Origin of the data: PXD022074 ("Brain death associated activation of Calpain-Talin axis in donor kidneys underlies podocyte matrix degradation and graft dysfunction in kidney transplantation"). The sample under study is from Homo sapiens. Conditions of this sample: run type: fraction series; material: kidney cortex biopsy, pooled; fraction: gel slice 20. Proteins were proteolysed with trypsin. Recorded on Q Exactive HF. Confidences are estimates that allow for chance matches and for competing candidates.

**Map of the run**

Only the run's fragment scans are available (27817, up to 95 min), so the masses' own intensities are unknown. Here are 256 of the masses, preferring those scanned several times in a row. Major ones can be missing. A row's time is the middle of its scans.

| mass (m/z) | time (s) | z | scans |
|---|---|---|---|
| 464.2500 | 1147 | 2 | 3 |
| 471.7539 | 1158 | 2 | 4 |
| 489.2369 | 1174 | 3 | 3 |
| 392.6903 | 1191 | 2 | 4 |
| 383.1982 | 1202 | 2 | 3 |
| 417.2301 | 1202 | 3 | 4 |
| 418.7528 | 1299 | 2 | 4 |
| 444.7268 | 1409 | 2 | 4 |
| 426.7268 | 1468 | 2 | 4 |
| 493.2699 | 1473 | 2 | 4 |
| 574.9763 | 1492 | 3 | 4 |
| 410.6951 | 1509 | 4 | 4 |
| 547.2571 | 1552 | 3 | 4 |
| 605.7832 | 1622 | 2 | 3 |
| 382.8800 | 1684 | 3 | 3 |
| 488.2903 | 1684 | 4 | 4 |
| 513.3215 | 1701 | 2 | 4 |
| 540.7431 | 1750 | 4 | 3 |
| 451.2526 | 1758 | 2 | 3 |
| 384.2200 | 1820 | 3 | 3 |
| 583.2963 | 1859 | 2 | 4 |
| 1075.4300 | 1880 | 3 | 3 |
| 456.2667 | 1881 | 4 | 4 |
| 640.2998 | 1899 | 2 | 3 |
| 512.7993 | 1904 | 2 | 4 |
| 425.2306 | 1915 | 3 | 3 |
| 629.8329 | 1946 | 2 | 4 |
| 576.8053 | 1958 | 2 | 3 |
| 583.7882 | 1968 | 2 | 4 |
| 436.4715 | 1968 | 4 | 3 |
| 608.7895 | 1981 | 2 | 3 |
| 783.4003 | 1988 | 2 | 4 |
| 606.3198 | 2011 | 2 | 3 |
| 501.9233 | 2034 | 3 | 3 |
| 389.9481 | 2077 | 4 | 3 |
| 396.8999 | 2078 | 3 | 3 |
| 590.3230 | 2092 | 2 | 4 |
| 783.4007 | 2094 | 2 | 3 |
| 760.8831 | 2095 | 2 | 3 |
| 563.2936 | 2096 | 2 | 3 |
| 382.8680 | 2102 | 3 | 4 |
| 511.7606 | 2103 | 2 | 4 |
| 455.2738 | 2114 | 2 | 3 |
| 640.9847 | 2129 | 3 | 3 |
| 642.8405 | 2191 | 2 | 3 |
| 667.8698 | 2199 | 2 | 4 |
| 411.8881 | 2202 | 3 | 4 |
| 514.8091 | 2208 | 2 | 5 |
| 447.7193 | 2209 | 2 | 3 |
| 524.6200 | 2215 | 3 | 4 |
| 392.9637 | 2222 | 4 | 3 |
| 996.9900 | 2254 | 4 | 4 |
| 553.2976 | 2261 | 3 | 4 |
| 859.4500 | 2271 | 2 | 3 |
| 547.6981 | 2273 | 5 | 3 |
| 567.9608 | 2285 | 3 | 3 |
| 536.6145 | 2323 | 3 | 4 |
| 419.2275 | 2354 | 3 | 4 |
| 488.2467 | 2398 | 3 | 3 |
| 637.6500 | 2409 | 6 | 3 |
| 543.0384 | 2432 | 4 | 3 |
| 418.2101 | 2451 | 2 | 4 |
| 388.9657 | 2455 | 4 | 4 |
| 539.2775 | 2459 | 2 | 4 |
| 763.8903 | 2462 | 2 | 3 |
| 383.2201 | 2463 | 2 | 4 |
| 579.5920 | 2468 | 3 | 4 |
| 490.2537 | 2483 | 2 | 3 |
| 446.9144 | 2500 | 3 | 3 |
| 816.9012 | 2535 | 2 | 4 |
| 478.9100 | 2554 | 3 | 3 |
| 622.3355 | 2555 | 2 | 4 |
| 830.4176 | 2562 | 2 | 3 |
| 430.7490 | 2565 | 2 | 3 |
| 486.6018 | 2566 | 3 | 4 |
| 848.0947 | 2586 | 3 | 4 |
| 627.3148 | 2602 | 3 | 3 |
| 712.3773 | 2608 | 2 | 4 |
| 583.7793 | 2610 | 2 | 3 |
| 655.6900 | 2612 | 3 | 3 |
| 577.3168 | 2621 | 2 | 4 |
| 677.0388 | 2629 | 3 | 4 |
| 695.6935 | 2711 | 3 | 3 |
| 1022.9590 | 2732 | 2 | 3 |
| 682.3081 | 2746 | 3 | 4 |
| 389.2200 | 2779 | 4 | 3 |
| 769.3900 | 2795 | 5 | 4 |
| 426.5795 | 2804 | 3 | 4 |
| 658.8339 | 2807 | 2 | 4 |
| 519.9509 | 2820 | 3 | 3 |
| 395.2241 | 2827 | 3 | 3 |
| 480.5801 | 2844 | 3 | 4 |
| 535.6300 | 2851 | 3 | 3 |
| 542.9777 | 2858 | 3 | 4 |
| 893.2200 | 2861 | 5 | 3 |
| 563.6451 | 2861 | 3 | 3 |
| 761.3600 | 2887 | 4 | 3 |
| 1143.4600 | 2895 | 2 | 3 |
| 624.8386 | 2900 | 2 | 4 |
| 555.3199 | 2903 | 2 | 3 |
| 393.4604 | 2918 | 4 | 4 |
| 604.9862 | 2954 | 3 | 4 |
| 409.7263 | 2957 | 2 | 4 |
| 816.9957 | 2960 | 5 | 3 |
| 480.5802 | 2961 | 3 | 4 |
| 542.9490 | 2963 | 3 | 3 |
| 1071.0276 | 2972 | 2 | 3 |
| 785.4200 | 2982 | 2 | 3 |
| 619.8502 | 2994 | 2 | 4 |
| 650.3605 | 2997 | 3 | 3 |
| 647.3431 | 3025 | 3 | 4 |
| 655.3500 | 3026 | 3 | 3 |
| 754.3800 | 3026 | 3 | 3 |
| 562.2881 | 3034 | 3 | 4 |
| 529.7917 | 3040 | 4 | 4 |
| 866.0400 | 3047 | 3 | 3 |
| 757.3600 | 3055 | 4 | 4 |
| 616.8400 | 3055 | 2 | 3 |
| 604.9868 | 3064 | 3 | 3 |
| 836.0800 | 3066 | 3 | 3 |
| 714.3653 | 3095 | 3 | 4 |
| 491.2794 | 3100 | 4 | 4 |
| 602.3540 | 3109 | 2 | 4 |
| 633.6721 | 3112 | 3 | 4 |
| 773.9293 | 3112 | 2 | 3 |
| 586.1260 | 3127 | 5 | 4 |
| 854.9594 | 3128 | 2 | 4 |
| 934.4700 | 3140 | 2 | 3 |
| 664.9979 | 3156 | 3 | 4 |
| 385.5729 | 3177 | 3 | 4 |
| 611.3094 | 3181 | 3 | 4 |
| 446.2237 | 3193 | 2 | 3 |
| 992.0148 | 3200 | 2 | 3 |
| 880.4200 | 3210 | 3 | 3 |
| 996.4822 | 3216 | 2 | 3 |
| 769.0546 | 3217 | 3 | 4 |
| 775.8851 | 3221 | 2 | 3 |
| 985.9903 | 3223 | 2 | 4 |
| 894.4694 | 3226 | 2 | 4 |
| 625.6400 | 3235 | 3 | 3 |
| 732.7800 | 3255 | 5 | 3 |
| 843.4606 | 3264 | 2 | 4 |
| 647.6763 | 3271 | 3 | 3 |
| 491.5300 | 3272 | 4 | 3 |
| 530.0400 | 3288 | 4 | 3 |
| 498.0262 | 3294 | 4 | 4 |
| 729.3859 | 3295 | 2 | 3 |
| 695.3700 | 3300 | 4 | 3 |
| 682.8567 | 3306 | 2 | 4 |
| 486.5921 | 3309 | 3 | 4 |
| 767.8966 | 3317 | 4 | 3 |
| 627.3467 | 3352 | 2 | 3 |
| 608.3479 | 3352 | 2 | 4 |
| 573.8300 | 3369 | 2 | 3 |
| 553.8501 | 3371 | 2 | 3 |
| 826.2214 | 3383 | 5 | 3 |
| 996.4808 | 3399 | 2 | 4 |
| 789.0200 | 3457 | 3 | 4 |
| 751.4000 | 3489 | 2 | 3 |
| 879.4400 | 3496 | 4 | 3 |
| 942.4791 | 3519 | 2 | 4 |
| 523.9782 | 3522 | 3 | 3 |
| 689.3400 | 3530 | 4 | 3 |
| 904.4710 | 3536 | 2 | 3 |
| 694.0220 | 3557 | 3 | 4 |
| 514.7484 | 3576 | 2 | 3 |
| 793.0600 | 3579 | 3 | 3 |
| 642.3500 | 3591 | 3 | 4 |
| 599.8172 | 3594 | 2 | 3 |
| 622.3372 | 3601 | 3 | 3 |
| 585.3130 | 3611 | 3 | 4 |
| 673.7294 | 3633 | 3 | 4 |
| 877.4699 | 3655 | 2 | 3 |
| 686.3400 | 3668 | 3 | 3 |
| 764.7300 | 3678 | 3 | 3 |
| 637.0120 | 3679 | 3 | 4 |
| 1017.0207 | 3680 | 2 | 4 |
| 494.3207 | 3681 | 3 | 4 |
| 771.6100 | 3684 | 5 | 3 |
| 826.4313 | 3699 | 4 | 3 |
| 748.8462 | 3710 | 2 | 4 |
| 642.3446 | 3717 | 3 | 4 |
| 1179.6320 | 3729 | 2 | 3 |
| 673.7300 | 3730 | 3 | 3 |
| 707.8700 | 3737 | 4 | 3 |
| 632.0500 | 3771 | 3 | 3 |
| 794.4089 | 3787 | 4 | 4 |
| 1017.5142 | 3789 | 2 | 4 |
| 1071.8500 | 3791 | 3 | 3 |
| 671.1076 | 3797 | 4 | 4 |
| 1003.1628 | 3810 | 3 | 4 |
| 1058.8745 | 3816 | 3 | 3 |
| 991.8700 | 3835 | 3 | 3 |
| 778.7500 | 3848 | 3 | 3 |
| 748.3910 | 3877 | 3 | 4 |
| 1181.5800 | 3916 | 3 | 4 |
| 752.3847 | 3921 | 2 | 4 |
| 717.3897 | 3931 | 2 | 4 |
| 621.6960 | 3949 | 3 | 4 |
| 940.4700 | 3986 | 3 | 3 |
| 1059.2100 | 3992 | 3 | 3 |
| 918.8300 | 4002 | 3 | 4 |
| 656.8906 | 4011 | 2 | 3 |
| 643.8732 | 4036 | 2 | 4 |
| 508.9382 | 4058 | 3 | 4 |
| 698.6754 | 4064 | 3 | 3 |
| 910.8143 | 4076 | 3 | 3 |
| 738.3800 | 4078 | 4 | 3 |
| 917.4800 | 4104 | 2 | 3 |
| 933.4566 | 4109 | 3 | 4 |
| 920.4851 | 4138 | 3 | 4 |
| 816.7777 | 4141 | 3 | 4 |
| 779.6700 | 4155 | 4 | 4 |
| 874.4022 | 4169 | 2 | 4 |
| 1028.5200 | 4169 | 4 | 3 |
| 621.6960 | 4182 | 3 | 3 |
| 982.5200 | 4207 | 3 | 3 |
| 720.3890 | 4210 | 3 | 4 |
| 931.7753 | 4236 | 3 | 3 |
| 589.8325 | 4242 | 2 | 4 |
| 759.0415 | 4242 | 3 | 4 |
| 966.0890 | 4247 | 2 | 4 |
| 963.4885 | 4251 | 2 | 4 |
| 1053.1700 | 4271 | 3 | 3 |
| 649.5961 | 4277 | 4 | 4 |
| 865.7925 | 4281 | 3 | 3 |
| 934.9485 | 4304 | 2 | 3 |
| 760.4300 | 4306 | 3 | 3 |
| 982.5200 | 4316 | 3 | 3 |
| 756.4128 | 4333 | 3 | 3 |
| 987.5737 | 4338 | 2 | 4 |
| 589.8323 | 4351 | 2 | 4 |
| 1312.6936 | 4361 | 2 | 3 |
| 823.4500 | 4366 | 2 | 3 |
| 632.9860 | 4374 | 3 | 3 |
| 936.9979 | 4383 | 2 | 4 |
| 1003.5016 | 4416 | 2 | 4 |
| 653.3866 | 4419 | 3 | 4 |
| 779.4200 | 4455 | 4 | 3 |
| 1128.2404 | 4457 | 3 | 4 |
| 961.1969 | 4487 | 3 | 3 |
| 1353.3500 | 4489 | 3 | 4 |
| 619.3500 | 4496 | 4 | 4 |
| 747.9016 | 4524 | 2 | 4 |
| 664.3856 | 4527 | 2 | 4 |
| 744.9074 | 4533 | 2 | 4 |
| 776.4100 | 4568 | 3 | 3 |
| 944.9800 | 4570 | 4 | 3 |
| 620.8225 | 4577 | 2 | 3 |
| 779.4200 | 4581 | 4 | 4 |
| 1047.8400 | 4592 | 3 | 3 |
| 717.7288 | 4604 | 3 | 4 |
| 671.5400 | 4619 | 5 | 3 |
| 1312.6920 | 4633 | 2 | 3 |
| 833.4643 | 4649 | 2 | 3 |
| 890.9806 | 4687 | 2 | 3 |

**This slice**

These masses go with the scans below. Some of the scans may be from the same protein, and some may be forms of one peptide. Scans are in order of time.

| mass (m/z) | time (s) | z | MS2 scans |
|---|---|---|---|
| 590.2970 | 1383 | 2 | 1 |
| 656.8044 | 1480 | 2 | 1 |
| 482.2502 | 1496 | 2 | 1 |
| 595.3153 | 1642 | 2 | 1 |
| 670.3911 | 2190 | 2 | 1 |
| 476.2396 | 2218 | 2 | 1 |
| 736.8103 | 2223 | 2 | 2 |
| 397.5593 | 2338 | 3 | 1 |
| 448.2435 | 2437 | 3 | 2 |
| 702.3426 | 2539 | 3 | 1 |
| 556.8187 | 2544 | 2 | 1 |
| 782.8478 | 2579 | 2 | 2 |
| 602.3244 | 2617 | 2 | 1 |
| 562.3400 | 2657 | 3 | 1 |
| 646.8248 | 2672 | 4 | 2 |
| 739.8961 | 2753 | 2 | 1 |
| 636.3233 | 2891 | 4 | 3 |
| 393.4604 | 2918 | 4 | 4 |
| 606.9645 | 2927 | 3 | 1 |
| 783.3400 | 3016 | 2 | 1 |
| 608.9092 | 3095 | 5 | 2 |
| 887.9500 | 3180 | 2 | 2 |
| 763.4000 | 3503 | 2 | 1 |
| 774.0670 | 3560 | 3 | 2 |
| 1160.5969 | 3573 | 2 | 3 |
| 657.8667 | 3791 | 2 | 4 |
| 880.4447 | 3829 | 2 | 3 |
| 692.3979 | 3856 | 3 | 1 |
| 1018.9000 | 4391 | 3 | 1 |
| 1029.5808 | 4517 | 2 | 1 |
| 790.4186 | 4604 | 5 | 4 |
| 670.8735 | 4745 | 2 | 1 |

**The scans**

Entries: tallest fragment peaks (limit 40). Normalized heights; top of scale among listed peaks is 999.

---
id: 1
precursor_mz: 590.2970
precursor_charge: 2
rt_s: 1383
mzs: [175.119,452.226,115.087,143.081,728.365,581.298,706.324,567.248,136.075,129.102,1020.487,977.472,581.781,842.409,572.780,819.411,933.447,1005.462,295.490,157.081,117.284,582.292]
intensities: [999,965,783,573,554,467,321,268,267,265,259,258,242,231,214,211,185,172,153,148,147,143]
Marked peaks:
115.087: a2
136.075: Y immonium
143.081: b2
175.119: y1
452.226: y3
567.248: y4
581.298: precursor-H2O 2+
581.781: precursor-NH3 2+
706.324: y5-NH3
728.365: b7
819.411: y6-NH3
842.409: b8
933.447: y7-NH3
977.472: a9
1005.462: b9
1020.487: y8-NH3
Sequence: AASNLRDNYR 99%

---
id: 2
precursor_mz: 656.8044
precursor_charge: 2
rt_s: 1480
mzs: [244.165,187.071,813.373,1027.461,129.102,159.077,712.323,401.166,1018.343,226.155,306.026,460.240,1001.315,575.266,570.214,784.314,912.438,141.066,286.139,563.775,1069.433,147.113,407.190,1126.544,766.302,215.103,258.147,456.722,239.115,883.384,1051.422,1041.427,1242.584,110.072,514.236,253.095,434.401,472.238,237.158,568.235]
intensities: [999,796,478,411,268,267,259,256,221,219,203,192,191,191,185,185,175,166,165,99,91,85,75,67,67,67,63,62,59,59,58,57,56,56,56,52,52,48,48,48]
Marked peaks:
110.072: H immonium
129.102: y1-H2O
147.113: y1
159.077: a2
187.071: b2
215.103: VD internal
226.155: y2-H2O
239.115: TH internal
244.165: y2
253.095: HD internal
258.147: a3
286.139: b3
401.166: b4
407.190: y7 2+
456.722: y8 2+
460.240: y4
514.236: y9 2+
563.775: y10 2+
575.266: y5
712.323: y6
813.373: y7
912.438: y8
1027.461: y9
1051.422: b10-H2O
1069.433: b10
1126.544: y10
Sequence: GEVDVTHDSEPK 99%

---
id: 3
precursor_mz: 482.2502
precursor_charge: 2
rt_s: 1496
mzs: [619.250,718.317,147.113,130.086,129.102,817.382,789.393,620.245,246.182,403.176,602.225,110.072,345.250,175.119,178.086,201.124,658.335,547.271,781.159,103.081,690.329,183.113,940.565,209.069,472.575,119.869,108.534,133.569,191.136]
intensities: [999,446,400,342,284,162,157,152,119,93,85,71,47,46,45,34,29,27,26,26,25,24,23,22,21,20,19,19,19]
Marked peaks:
129.102: y1-H2O
130.086: y1-NH3
147.113: y1
246.182: y2
345.250: y3
403.176: b3
602.225: b5-NH3
619.250: b5
658.335: y6-H2O
690.329: a6
718.317: b6
789.393: a7
817.382: b7
Sequence: RMDTDVVK 98%

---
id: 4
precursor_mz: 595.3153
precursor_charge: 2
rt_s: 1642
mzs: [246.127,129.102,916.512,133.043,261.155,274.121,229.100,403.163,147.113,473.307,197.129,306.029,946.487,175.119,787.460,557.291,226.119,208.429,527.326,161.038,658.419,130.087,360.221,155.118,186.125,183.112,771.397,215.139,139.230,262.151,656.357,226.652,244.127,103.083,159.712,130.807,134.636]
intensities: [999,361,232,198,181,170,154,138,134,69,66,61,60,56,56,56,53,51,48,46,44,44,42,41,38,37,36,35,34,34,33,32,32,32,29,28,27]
Marked peaks:
129.102: y1-H2O
130.087: y1-NH3
133.043: a1
147.113: y1
186.125: GK internal
244.127: y2-NH3
246.127: a2
261.155: y2
274.121: b2
360.221: y3
403.163: b3
473.307: y4
658.419: y6
787.460: y7
916.512: y8
Sequence: C[Carbamidomethyl]LEEGKLVNK 99%

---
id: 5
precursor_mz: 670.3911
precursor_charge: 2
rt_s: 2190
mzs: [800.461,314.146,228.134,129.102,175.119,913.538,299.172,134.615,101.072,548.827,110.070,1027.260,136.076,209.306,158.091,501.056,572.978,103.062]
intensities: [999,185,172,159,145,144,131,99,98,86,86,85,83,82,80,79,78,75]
Marked peaks:
101.072: Q immonium
158.091: y1-NH3
175.119: y1
228.134: b2
299.172: b3
314.146: NAQ internal
800.461: y7
913.538: y8
Sequence: INAQLPLTDKAR 90%

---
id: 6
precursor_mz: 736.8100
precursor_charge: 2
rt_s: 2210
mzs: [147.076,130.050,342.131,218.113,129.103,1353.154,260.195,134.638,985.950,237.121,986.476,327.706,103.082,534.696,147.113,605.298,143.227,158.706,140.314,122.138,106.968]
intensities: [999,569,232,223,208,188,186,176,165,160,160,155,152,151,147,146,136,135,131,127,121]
Marked peaks: nothing assigned
Sequence: unidentified

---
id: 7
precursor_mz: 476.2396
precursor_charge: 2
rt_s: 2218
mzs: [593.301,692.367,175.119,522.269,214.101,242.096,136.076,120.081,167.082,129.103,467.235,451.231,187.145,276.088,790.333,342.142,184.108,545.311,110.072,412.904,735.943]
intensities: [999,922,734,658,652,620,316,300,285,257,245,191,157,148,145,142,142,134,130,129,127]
Marked peaks:
120.081: F immonium
175.119: y1
242.096: b2-H2O
342.142: b3-NH3
451.231: y3
467.235: precursor-H2O 2+
522.269: y4
593.301: y5
692.367: y6
Sequence: QMVAAFER 99%

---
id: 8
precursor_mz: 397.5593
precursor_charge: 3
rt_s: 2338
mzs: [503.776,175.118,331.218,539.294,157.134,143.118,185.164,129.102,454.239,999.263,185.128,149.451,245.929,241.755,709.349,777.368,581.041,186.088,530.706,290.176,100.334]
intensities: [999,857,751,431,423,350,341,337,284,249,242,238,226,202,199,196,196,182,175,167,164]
Marked peaks:
157.134: a2
175.118: y1
185.128: b2
331.218: y2
454.239: y7 2+
503.776: y8 2+
539.294: y9 2+
777.368: y6-NH3
Sequence: LAVISNFDRR 99%

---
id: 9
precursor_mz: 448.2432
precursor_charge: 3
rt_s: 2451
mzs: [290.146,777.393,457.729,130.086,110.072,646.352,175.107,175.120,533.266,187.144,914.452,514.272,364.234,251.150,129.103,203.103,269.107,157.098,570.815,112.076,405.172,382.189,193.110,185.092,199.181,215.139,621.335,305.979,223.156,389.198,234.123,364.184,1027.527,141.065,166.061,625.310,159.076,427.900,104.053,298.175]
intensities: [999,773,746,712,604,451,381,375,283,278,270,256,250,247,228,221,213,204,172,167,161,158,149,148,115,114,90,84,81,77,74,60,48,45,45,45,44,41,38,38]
Marked peaks:
104.053: M immonium
110.072: H immonium
175.107: a2
175.120: y1
185.092: b2-H2O
187.144: TL-CO internal
203.103: b2
215.139: TL internal
223.156: LH-CO internal
251.150: LH internal
269.107: HM internal
290.146: y2
298.175: b3-H2O
364.234: LLH internal
382.189: LHM internal
389.198: y6 2+
405.172: y3
457.729: y7 2+
514.272: y8 2+
533.266: y4
570.815: y9 2+
621.335: y10 2+
646.352: y5
777.393: y6
914.452: y7
1027.527: y8
Sequence: TTLLHMLKDDR 99%

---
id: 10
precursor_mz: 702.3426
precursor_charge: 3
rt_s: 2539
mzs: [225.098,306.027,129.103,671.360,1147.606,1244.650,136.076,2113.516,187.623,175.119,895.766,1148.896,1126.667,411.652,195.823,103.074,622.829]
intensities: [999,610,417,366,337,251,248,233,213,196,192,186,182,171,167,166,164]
Marked peaks:
136.076: Y immonium
175.119: y1
225.098: b2
622.829: y10 2+
671.360: y11 2+
1147.606: y9
1244.650: y10
Sequence: SHGYMSTPPPVKEYLQDR 90%

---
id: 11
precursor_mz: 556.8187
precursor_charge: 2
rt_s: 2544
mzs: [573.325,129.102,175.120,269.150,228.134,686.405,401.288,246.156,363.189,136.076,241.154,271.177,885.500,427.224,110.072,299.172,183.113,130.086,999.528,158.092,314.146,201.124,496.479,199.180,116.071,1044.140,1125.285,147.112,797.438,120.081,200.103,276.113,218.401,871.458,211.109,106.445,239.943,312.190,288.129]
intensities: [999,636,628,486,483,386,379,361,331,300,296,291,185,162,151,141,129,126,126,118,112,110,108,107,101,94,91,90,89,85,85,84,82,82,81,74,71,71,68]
Compared with scan 5, the neutral mass is about 227.14 Da lighter. Recurring here: scan 5's b2 and b3. Moved by the same mass: scan 5's y7 to 573.325 (y5 here), y8 to 686.405 (y6 here).
Marked peaks:
129.102: y1-H2O
130.086: y1-NH3
147.112: y1
200.103: AQ internal
211.109: b2-NH3
228.134: b2
271.177: a3
299.172: b3
312.190: PLT internal
314.146: NAQ internal
363.189: y3
427.224: b4
573.325: y5
686.405: y6
797.438: y7-NH3
885.500: y8
999.528: y9
Sequence: INAQLPLTDK 99%

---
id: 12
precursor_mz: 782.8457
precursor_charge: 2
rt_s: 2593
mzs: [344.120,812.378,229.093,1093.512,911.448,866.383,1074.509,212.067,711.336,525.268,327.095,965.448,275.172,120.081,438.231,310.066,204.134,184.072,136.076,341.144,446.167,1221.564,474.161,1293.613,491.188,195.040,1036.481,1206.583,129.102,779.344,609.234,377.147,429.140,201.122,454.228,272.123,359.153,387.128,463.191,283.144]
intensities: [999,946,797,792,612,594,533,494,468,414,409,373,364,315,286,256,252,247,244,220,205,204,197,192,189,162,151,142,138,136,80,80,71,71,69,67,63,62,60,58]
Marked peaks:
120.081: F immonium
129.102: y1-H2O
136.076: Y immonium
201.122: VT internal
204.134: y2
212.067: b2-NH3
229.093: b2
275.172: y3
327.095: b3-NH3
344.120: b3
377.147: NDF internal
438.231: y4
463.191: a4
474.161: b4-NH3
491.188: b4
525.268: y5
711.336: y7
812.378: y8
911.448: y9
1074.509: y10
Sequence: NNDFYVTGESYAGK 90%

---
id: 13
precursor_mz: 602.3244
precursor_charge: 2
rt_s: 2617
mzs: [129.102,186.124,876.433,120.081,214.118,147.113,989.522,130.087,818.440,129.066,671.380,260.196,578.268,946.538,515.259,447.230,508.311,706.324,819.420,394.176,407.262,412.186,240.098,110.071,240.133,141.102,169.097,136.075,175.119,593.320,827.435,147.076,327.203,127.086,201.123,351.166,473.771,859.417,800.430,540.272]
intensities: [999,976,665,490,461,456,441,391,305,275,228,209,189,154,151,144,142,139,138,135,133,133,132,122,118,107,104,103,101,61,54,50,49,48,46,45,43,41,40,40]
Marked peaks:
120.081: F immonium
129.102: y1-H2O
130.087: y1-NH3
136.075: Y immonium
147.113: y1
240.098: b2-H2O
260.196: y2
394.176: FYT-H2O internal
407.262: y3
412.186: FYT internal
473.771: y7 2+
508.311: y4
515.259: b4-H2O
593.320: precursor-H2O 2+
671.380: y5
800.430: y6-H2O
818.440: y6
946.538: y7
Sequence: EQKFYTFLK 99%
Another precursor seems to contribute: NVIGLQMGTNR [z=2] - y1 175.119, b2 214.118, b3 327.203, y4 447.230, y5 578.268, y6 706.324, y8 876.433, y9 989.522

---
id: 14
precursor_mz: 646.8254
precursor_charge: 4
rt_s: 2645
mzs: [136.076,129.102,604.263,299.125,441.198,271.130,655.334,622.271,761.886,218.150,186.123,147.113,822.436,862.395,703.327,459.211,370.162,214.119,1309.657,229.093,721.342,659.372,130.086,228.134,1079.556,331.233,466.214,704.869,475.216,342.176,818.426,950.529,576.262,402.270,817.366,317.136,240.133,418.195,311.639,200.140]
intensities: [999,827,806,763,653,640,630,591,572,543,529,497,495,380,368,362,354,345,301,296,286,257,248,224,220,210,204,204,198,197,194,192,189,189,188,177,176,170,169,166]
Marked peaks:
129.102: y1-H2O
130.086: y1-NH3
136.076: Y immonium
147.113: y1
186.123: VN-CO internal
200.140: y2-H2O
214.119: VN internal
218.150: y2
228.134: NL internal
229.093: NN internal
299.125: b2-H2O
311.639: b5 2+
317.136: b2
331.233: y3
342.176: NNL internal
370.162: b3-H2O
402.270: y4
418.195: b7 2+
441.198: b4-H2O
459.211: b4
466.214: b8-H2O 2+
475.216: b8 2+
604.263: b5-H2O
622.271: b5
655.334: y11 2+
659.372: y6
703.327: b6-H2O
704.869: y12 2+
721.342: b6
761.886: y13 2+
817.366: b7-H2O
818.426: y14 2+
822.436: y7
950.529: y8
1309.657: y11
Sequence: [Acetyl]-HHAAYVNNLNVTEEKYQEALAK 90%

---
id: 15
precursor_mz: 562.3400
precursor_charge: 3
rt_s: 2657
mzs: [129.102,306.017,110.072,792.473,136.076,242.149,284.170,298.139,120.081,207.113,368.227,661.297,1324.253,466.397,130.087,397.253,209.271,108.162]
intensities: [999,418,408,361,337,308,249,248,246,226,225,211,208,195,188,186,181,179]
Marked peaks:
110.072: H immonium
129.102: y1-H2O
130.087: y1-NH3
242.149: b2
284.170: y2
298.139: PAE internal
368.227: y6 2+
397.253: y3
792.473: y7
Sequence: LQKLPAELGPQLLHK 90%

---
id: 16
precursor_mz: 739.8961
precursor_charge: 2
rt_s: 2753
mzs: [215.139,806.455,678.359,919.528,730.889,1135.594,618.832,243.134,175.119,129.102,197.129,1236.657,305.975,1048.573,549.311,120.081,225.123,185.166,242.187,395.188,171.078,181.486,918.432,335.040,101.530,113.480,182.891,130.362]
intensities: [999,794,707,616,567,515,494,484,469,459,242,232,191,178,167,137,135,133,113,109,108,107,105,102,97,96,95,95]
Marked peaks:
120.081: F immonium
175.119: y1
215.139: a2
225.123: b2-H2O
242.187: LK internal
243.134: b2
549.311: y4
618.832: y10 2+
678.359: y5
730.889: precursor-H2O 2+
806.455: y6
919.528: y7
1048.573: y8
1135.594: y9
1236.657: y10
Sequence: ELTSELKENFIR 99%

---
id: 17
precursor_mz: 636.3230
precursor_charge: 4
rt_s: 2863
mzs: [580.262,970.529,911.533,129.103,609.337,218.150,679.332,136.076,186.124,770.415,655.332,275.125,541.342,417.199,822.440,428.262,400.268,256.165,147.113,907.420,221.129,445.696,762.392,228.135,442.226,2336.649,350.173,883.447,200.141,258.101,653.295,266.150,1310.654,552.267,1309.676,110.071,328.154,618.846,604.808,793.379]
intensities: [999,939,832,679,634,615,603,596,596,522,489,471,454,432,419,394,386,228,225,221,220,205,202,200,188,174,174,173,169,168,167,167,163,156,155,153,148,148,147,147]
Compared with scan 14, the neutral mass is about 42.01 Da lighter. Shared peaks include scan 14's y1, y2, y7, y11 and y11 2+. Shifted by that mass: scan 14's b2 to 275.125, b4 to 417.199, b5 to 580.262, b6 to 679.332.
Marked peaks:
110.071: H immonium
129.103: y1-H2O
136.076: Y immonium
147.113: y1
200.141: y2-H2O
218.150: y2
228.135: NL internal
256.165: ALA internal
275.125: b2
328.154: b3-H2O
417.199: b4
445.696: b8-NH3 2+
552.267: a5
580.262: b5
604.808: y10 2+
655.332: y11 2+
679.332: b6
793.379: b7
822.440: y7
907.420: b8
1309.676: y11
Sequence: HHAAYVNNLNVTEEKYQEALAK 99%

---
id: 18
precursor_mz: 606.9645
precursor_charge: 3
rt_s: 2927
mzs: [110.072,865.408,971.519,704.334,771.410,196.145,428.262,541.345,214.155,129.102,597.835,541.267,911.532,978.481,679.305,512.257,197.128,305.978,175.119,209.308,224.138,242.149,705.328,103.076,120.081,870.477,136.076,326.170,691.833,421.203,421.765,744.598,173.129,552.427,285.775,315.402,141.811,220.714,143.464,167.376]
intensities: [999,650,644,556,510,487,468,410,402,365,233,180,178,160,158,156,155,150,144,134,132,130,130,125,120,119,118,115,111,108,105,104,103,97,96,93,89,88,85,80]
Marked peaks:
110.072: H immonium
136.076: Y immonium
175.119: y1
421.203: b6 2+
512.257: b8-H2O 2+
541.267: b4
679.305: y5
691.833: b11 2+
704.334: b5
865.408: y7
978.481: y8
Sequence: [Acetyl]-NRLDYHISVQNMMR 65%

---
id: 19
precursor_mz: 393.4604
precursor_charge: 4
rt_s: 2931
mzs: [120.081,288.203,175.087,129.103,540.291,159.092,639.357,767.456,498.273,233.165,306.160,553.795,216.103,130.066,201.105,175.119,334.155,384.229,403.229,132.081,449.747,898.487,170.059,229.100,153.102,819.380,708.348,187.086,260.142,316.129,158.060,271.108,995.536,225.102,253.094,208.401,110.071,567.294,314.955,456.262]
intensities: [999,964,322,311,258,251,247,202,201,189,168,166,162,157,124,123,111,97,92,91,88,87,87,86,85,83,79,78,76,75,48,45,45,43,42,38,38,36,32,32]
Marked peaks:
110.071: H immonium
120.081: F immonium
159.092: W immonium
175.119: y1
201.105: PM-CO internal
229.100: PM internal
233.165: a2
253.094: HD internal
260.142: MK internal
288.203: y2
306.160: FW-CO internal
316.129: WE internal
334.155: FW internal
384.229: y6 2+
403.229: y3
449.747: y7 2+
456.262: PMKV internal
498.273: y8 2+
540.291: y4
553.795: y9-H2O 2+
639.357: y5
708.348: PMKVHD internal
767.456: y6
898.487: y7
995.536: y8
Sequence: LFWEPMKVHDIR 99%

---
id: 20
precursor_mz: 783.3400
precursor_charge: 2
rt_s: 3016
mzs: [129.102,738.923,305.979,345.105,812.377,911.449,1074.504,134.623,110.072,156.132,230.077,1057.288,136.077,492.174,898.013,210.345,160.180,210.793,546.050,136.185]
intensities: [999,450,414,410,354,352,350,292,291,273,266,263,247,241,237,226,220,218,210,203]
Marked peaks:
129.102: y1-H2O
136.077: Y immonium
230.077: b2
345.105: b3
492.174: b4
812.377: y8
911.449: y9
1074.504: y10
Sequence: NN[Deamidated]DFYVTGESYAGK 50% / N[Deamidated]NDFYVTGESYAGK 40%
Localization is not certain.

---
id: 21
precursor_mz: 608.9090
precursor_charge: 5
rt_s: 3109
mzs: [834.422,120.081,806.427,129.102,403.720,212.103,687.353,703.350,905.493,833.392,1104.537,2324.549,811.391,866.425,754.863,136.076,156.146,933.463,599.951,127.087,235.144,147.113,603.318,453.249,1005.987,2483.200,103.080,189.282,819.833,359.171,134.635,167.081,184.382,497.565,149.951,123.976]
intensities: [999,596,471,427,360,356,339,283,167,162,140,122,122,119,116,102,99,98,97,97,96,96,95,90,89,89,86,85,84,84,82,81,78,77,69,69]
Marked peaks:
120.081: F immonium
129.102: y1-H2O
136.076: Y immonium
147.113: y1
212.103: PN internal
235.144: a2
359.171: PNF internal
687.353: b7
703.350: y18 3+
754.863: y13 2+
806.427: a8
811.391: y14 2+
833.392: y7
834.422: b8
866.425: y15-H2O 2+
1005.987: y17 2+
1104.537: y10
Sequence: YVRPGGGFVPNFQLFEKGDVN[Deamidated]GEKEQK 75% / YVRPGGGFVPNFQLFEKGDVNGEKEQ[Deamidated]K 5%
Localization is not certain.

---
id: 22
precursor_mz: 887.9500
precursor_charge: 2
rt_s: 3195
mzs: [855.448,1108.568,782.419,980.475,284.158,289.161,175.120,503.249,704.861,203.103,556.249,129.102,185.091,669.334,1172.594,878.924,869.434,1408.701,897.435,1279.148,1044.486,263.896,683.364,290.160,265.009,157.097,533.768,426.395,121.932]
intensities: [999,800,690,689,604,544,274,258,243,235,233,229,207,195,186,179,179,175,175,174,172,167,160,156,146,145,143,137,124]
Marked peaks:
175.120: y1
185.091: b2-H2O
203.103: b2
284.158: b3-H2O
503.249: b5
556.249: y4
669.334: y5
782.419: y6
855.448: precursor-CH4SO 2+
878.924: precursor-NH3 2+
897.435: y7
1044.486: y8
1172.594: y9
Sequence: TTVSNVKM[Oxidation]DILSYMR isolated at M+1 99%

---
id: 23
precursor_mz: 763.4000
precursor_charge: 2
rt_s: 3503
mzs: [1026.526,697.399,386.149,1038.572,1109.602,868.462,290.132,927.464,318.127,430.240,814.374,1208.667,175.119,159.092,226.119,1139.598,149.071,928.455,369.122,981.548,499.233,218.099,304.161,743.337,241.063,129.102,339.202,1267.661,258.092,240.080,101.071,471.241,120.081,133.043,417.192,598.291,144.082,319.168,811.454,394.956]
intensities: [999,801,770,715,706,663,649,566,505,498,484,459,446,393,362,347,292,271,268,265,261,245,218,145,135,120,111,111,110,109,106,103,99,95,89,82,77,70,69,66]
Marked peaks:
159.092: W immonium
175.119: y1
290.132: a2
318.127: b2
417.192: b3
430.240: y4
697.399: y7
811.454: y8
868.462: y9
981.548: y10
1038.572: y11
1109.602: y12
1208.667: y13
Sequence: WMVAGLGNPGLPGTR 99%

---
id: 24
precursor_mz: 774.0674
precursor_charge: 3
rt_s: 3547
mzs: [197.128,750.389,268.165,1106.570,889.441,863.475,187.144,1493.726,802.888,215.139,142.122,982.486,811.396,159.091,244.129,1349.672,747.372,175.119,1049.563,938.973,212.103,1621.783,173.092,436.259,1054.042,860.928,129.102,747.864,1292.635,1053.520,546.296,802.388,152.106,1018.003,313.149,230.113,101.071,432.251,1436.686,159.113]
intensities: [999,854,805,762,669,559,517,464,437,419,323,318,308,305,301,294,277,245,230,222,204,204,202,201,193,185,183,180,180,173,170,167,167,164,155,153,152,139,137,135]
Marked peaks:
101.071: Q immonium
159.091: W immonium
173.092: TA internal
175.119: y1
187.144: a2
197.128: b2-H2O
212.103: AAS-H2O internal
215.139: b2
230.113: AAS internal
244.129: TAA internal
268.165: b3-H2O
432.251: y3
546.296: y4
747.372: y13 2+
750.389: y6
802.388: y14-H2O 2+
802.888: y14-NH3 2+
811.396: y14 2+
860.928: y15 2+
863.475: y7
889.441: y16 2+
938.973: y17 2+
982.486: y18 2+
1018.003: y19 2+
1049.563: y8
1053.520: y20 2+
1106.570: y9
1292.635: y10
1349.672: y11
1436.686: y12
1493.726: y13
1621.783: y14
Sequence: LTAASVGVQGSGWGWLGFNKER 99%

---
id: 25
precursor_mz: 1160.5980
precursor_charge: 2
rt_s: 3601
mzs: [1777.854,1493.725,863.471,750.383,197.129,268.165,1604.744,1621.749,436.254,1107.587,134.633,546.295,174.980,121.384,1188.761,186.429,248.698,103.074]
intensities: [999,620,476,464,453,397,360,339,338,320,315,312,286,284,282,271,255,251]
The same neutral mass as scan 24, at another charge. Recurring here: that scan's y4, y6, y7, y13 and y14.
Marked peaks:
197.129: b2-H2O
268.165: b3-H2O
546.295: y4
750.383: y6
863.471: y7
1493.725: y13
1604.744: y14-NH3
1621.749: y14
1777.854: y16
Sequence: LTAASVGVQGSGWGWLGFNKER 60%

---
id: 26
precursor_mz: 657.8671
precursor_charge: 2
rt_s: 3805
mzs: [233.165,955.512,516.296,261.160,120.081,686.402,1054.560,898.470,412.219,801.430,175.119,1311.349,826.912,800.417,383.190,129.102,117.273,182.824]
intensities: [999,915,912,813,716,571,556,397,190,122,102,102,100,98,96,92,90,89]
Marked peaks:
120.081: F immonium
175.119: y1
233.165: a2
261.160: b2
383.190: PDGI internal
516.296: y4
686.402: y6
801.430: y7
898.470: y8
955.512: y9
1054.560: y10
Sequence: FLVGPDGIPIMR 99%

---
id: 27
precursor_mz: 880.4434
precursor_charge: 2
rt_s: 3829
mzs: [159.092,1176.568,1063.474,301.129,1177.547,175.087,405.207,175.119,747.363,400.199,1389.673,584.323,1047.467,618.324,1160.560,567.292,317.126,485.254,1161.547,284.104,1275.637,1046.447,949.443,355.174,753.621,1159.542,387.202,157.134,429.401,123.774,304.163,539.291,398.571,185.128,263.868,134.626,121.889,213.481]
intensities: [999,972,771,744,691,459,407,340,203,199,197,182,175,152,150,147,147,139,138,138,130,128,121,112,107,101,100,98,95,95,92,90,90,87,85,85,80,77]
Marked peaks:
157.134: a2
159.092: W immonium
175.119: y1
185.128: b2
301.129: WN internal
304.163: y2
317.126: NW[Oxidation] internal
387.202: y3-H2O
400.199: WNV internal
405.207: y3
485.254: b4
567.292: b5-NH3
584.323: b5
618.324: y5
747.363: y6
949.443: y7
1046.447: y8-NH3
1063.474: y8
1159.542: y9-NH3
1176.568: y9
1275.637: y10
1389.673: y11
Sequence: AIWNVINW[Oxidation]ENVTER 90%

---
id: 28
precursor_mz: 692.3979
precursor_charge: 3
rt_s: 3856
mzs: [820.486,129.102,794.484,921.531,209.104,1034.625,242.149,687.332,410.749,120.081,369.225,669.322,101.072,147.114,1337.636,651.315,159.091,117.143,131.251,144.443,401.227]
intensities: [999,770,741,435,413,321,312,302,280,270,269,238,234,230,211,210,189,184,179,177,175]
Marked peaks:
101.072: a1
129.102: y1-H2O
147.114: y1
242.149: LQ internal
410.749: y7 2+
669.322: b6-H2O
687.332: b6
820.486: y7
921.531: y8
1034.625: y9
Sequence: QQTESLLQLLTPAYITKK 90%

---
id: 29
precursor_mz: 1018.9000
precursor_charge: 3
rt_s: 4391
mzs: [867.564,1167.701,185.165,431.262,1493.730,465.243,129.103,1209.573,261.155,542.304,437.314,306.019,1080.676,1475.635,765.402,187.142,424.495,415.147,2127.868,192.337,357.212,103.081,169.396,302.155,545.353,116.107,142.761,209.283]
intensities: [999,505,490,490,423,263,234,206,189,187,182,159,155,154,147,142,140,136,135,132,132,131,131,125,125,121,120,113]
Marked peaks:
129.103: y1-H2O
185.165: a2
261.155: y2
357.212: KVE internal
431.262: y4
437.314: PILI internal
542.304: b10 2+
867.564: y8
1080.676: y10
1167.701: y11
Sequence: LVESKVELNALMTDETISNVPILILGNK isolated at M+1 60%

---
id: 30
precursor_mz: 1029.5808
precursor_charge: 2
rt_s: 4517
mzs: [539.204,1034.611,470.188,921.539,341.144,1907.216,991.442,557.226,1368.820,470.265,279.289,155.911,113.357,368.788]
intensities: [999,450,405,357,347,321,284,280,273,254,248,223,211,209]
Marked peaks:
341.144: b3
470.188: b4
539.204: b5-H2O
557.226: b5
921.539: y8
1034.611: y9
Sequence: [Gln->pyro-Glu]-QQTESLLQLLTPAYITKK 90%

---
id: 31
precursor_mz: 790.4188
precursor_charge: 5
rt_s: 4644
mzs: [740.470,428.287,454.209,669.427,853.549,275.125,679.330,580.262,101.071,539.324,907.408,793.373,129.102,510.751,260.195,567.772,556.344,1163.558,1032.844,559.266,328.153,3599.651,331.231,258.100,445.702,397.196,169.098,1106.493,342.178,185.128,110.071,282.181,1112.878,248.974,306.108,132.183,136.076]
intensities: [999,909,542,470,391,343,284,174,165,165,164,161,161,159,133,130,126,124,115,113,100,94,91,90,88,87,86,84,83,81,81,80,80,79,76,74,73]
Relative to scan 17, this peptide measures about 1405.79 Da heavier. Recurring here: that scan's b2, b5, b6, b7 and b8.
Marked peaks:
101.071: Q immonium
110.071: H immonium
129.102: y1-H2O
136.076: Y immonium
169.098: PA internal
185.128: AL internal
260.195: y2
275.125: b2
282.181: PAL internal
328.153: b3-H2O
331.231: y3
342.178: NNL internal
397.196: b7 2+
428.287: y4
445.702: b8-NH3 2+
454.209: b8 2+
510.751: b9 2+
539.324: y5-NH3
556.344: y5
559.266: b10-NH3 2+
567.772: b10 2+
580.262: b5
669.427: y6
679.330: b6
740.470: y7
793.373: b7
853.549: y8
907.408: b8
Sequence: HHAAYVNNLNVTEEKYQEALAKGDVTAQIALQPALK 90%

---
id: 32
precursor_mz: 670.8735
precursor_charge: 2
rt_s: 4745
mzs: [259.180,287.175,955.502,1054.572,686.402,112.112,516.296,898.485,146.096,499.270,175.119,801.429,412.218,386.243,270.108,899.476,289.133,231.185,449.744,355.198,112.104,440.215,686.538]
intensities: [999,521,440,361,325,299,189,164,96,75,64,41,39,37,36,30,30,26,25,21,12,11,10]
Relative to scan 26, the neutral mass is about 26.01 Da heavier. Shared peaks include that scan's y1, y4, y6, y7, y8, y9 and y10. Shifted by that mass: that scan's b2 to 287.175.
Marked peaks:
146.096: a1
175.119: y1
259.180: a2
270.108: GPD internal
287.175: b2
289.133: y2-NH3
386.243: b3
449.744: y8 2+
499.270: y4-NH3
516.296: y4
686.402: y6
801.429: y7
898.485: y8
955.502: y9
1054.572: y10
Sequence: [Delta:H(2)C(2)]-FLVGPDGIPIMR 75%

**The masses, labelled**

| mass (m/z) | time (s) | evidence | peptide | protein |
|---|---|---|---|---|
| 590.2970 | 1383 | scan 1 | AASNLRDNYR | PDIA3 |
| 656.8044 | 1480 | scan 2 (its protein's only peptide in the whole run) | GEVDVTHDSEPK | NUDT15 (rests on one peptide) |
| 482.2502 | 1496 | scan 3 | RMDTDVVK | UBE2H |
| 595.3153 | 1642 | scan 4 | C[Carbamidomethyl]LEEGKLVNK | NDUFA8 |
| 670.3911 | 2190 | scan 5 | INAQLPLTDKAR | DCAKD |
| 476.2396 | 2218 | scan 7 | QMVAAFER | COQ10B |
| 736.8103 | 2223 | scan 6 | not assigned | - |
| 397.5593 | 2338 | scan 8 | LAVISNFDRR | HDHD3 |
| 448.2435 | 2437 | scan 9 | TTLLHMLKDDR | SAR1A (or a close relative) |
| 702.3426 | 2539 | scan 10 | SHGYMSTPPPVKEYLQDR | FAM210A |
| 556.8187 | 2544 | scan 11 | INAQLPLTDK | DCAKD |
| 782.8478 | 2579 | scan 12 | NNDFYVTGESYAGK | CPVL |
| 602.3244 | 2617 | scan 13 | EQKFYTFLK | GPX3 |
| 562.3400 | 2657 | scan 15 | LQKLPAELGPQLLHK | COMMD8 |
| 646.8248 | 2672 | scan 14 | [Acetyl]-HHAAYVNNLNVTEEKYQEALAK | SOD2 |
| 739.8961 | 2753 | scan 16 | ELTSELKENFIR | LCN2 |
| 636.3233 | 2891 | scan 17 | HHAAYVNNLNVTEEKYQEALAK | SOD2 |
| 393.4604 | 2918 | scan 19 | LFWEPMKVHDIR | GPX3 (or a close relative) |
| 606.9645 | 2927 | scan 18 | [Acetyl]-NRLDYHISVQNMMR (uncertain) | ATP5PB, if the peptide is right |
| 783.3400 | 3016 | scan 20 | NN[Deamidated]DFYVTGESYAGK (site uncertain) | CPVL |
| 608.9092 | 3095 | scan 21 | YVRPGGGFVPNFQLFEKGDVN[Deamidated]GEKEQK (uncertain) | GPX3, if the peptide is right |
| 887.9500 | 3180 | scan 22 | TTVSNVKM[Oxidation]DILSYMR isolated at M+1 | GPX3 |
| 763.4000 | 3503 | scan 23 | WMVAGLGNPGLPGTR | PTRH1 |
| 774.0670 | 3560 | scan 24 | LTAASVGVQGSGWGWLGFNKER | SOD2 |
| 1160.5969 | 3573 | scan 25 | LTAASVGVQGSGWGWLGFNKER (uncertain) | SOD2, if the peptide is right |
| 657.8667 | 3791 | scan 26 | FLVGPDGIPIMR | GPX3 |
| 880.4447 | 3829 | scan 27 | AIWNVINW[Oxidation]ENVTER | SOD2 |
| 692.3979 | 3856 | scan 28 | QQTESLLQLLTPAYITKK | SENP8 |
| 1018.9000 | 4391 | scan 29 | LVESKVELNALMTDETISNVPILILGNK isolated at M+1 (uncertain) | SAR1A, if the peptide is right |
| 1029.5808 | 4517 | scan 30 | [Gln->pyro-Glu]-QQTESLLQLLTPAYITKK | SENP8 |
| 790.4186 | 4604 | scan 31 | HHAAYVNNLNVTEEKYQEALAKGDVTAQIALQPALK | SOD2 |
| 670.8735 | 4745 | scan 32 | [Delta:H(2)C(2)]-FLVGPDGIPIMR (uncertain) | GPX3, if the peptide is right |

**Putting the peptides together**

- Scans 5 and 11: 2 peptides of Dephospho-CoA kinase domain-containing protein (DCAKD, Q8WVC6). These scans cover residues 159-170 of its 231 residues.
- Scans 13, 19, 22 and 26: 4 peptides of Glutathione peroxidase 3 (GPX3, P22352). These scans cover residues 145-153, 169-180, 186-197 and 202-216 of its 226 residues. 1 of the peptides could also come from a close relative. Scans 21 and 32 may belong here too.
- Scans 14, 17, 24, 27 and 31: 4 peptides of Superoxide dismutase [Mn], mitochondrial (SOD2, P04179). These scans cover residues 54-89, 135-156 and 203-216 of its 222 residues. Scan 25 may belong here too.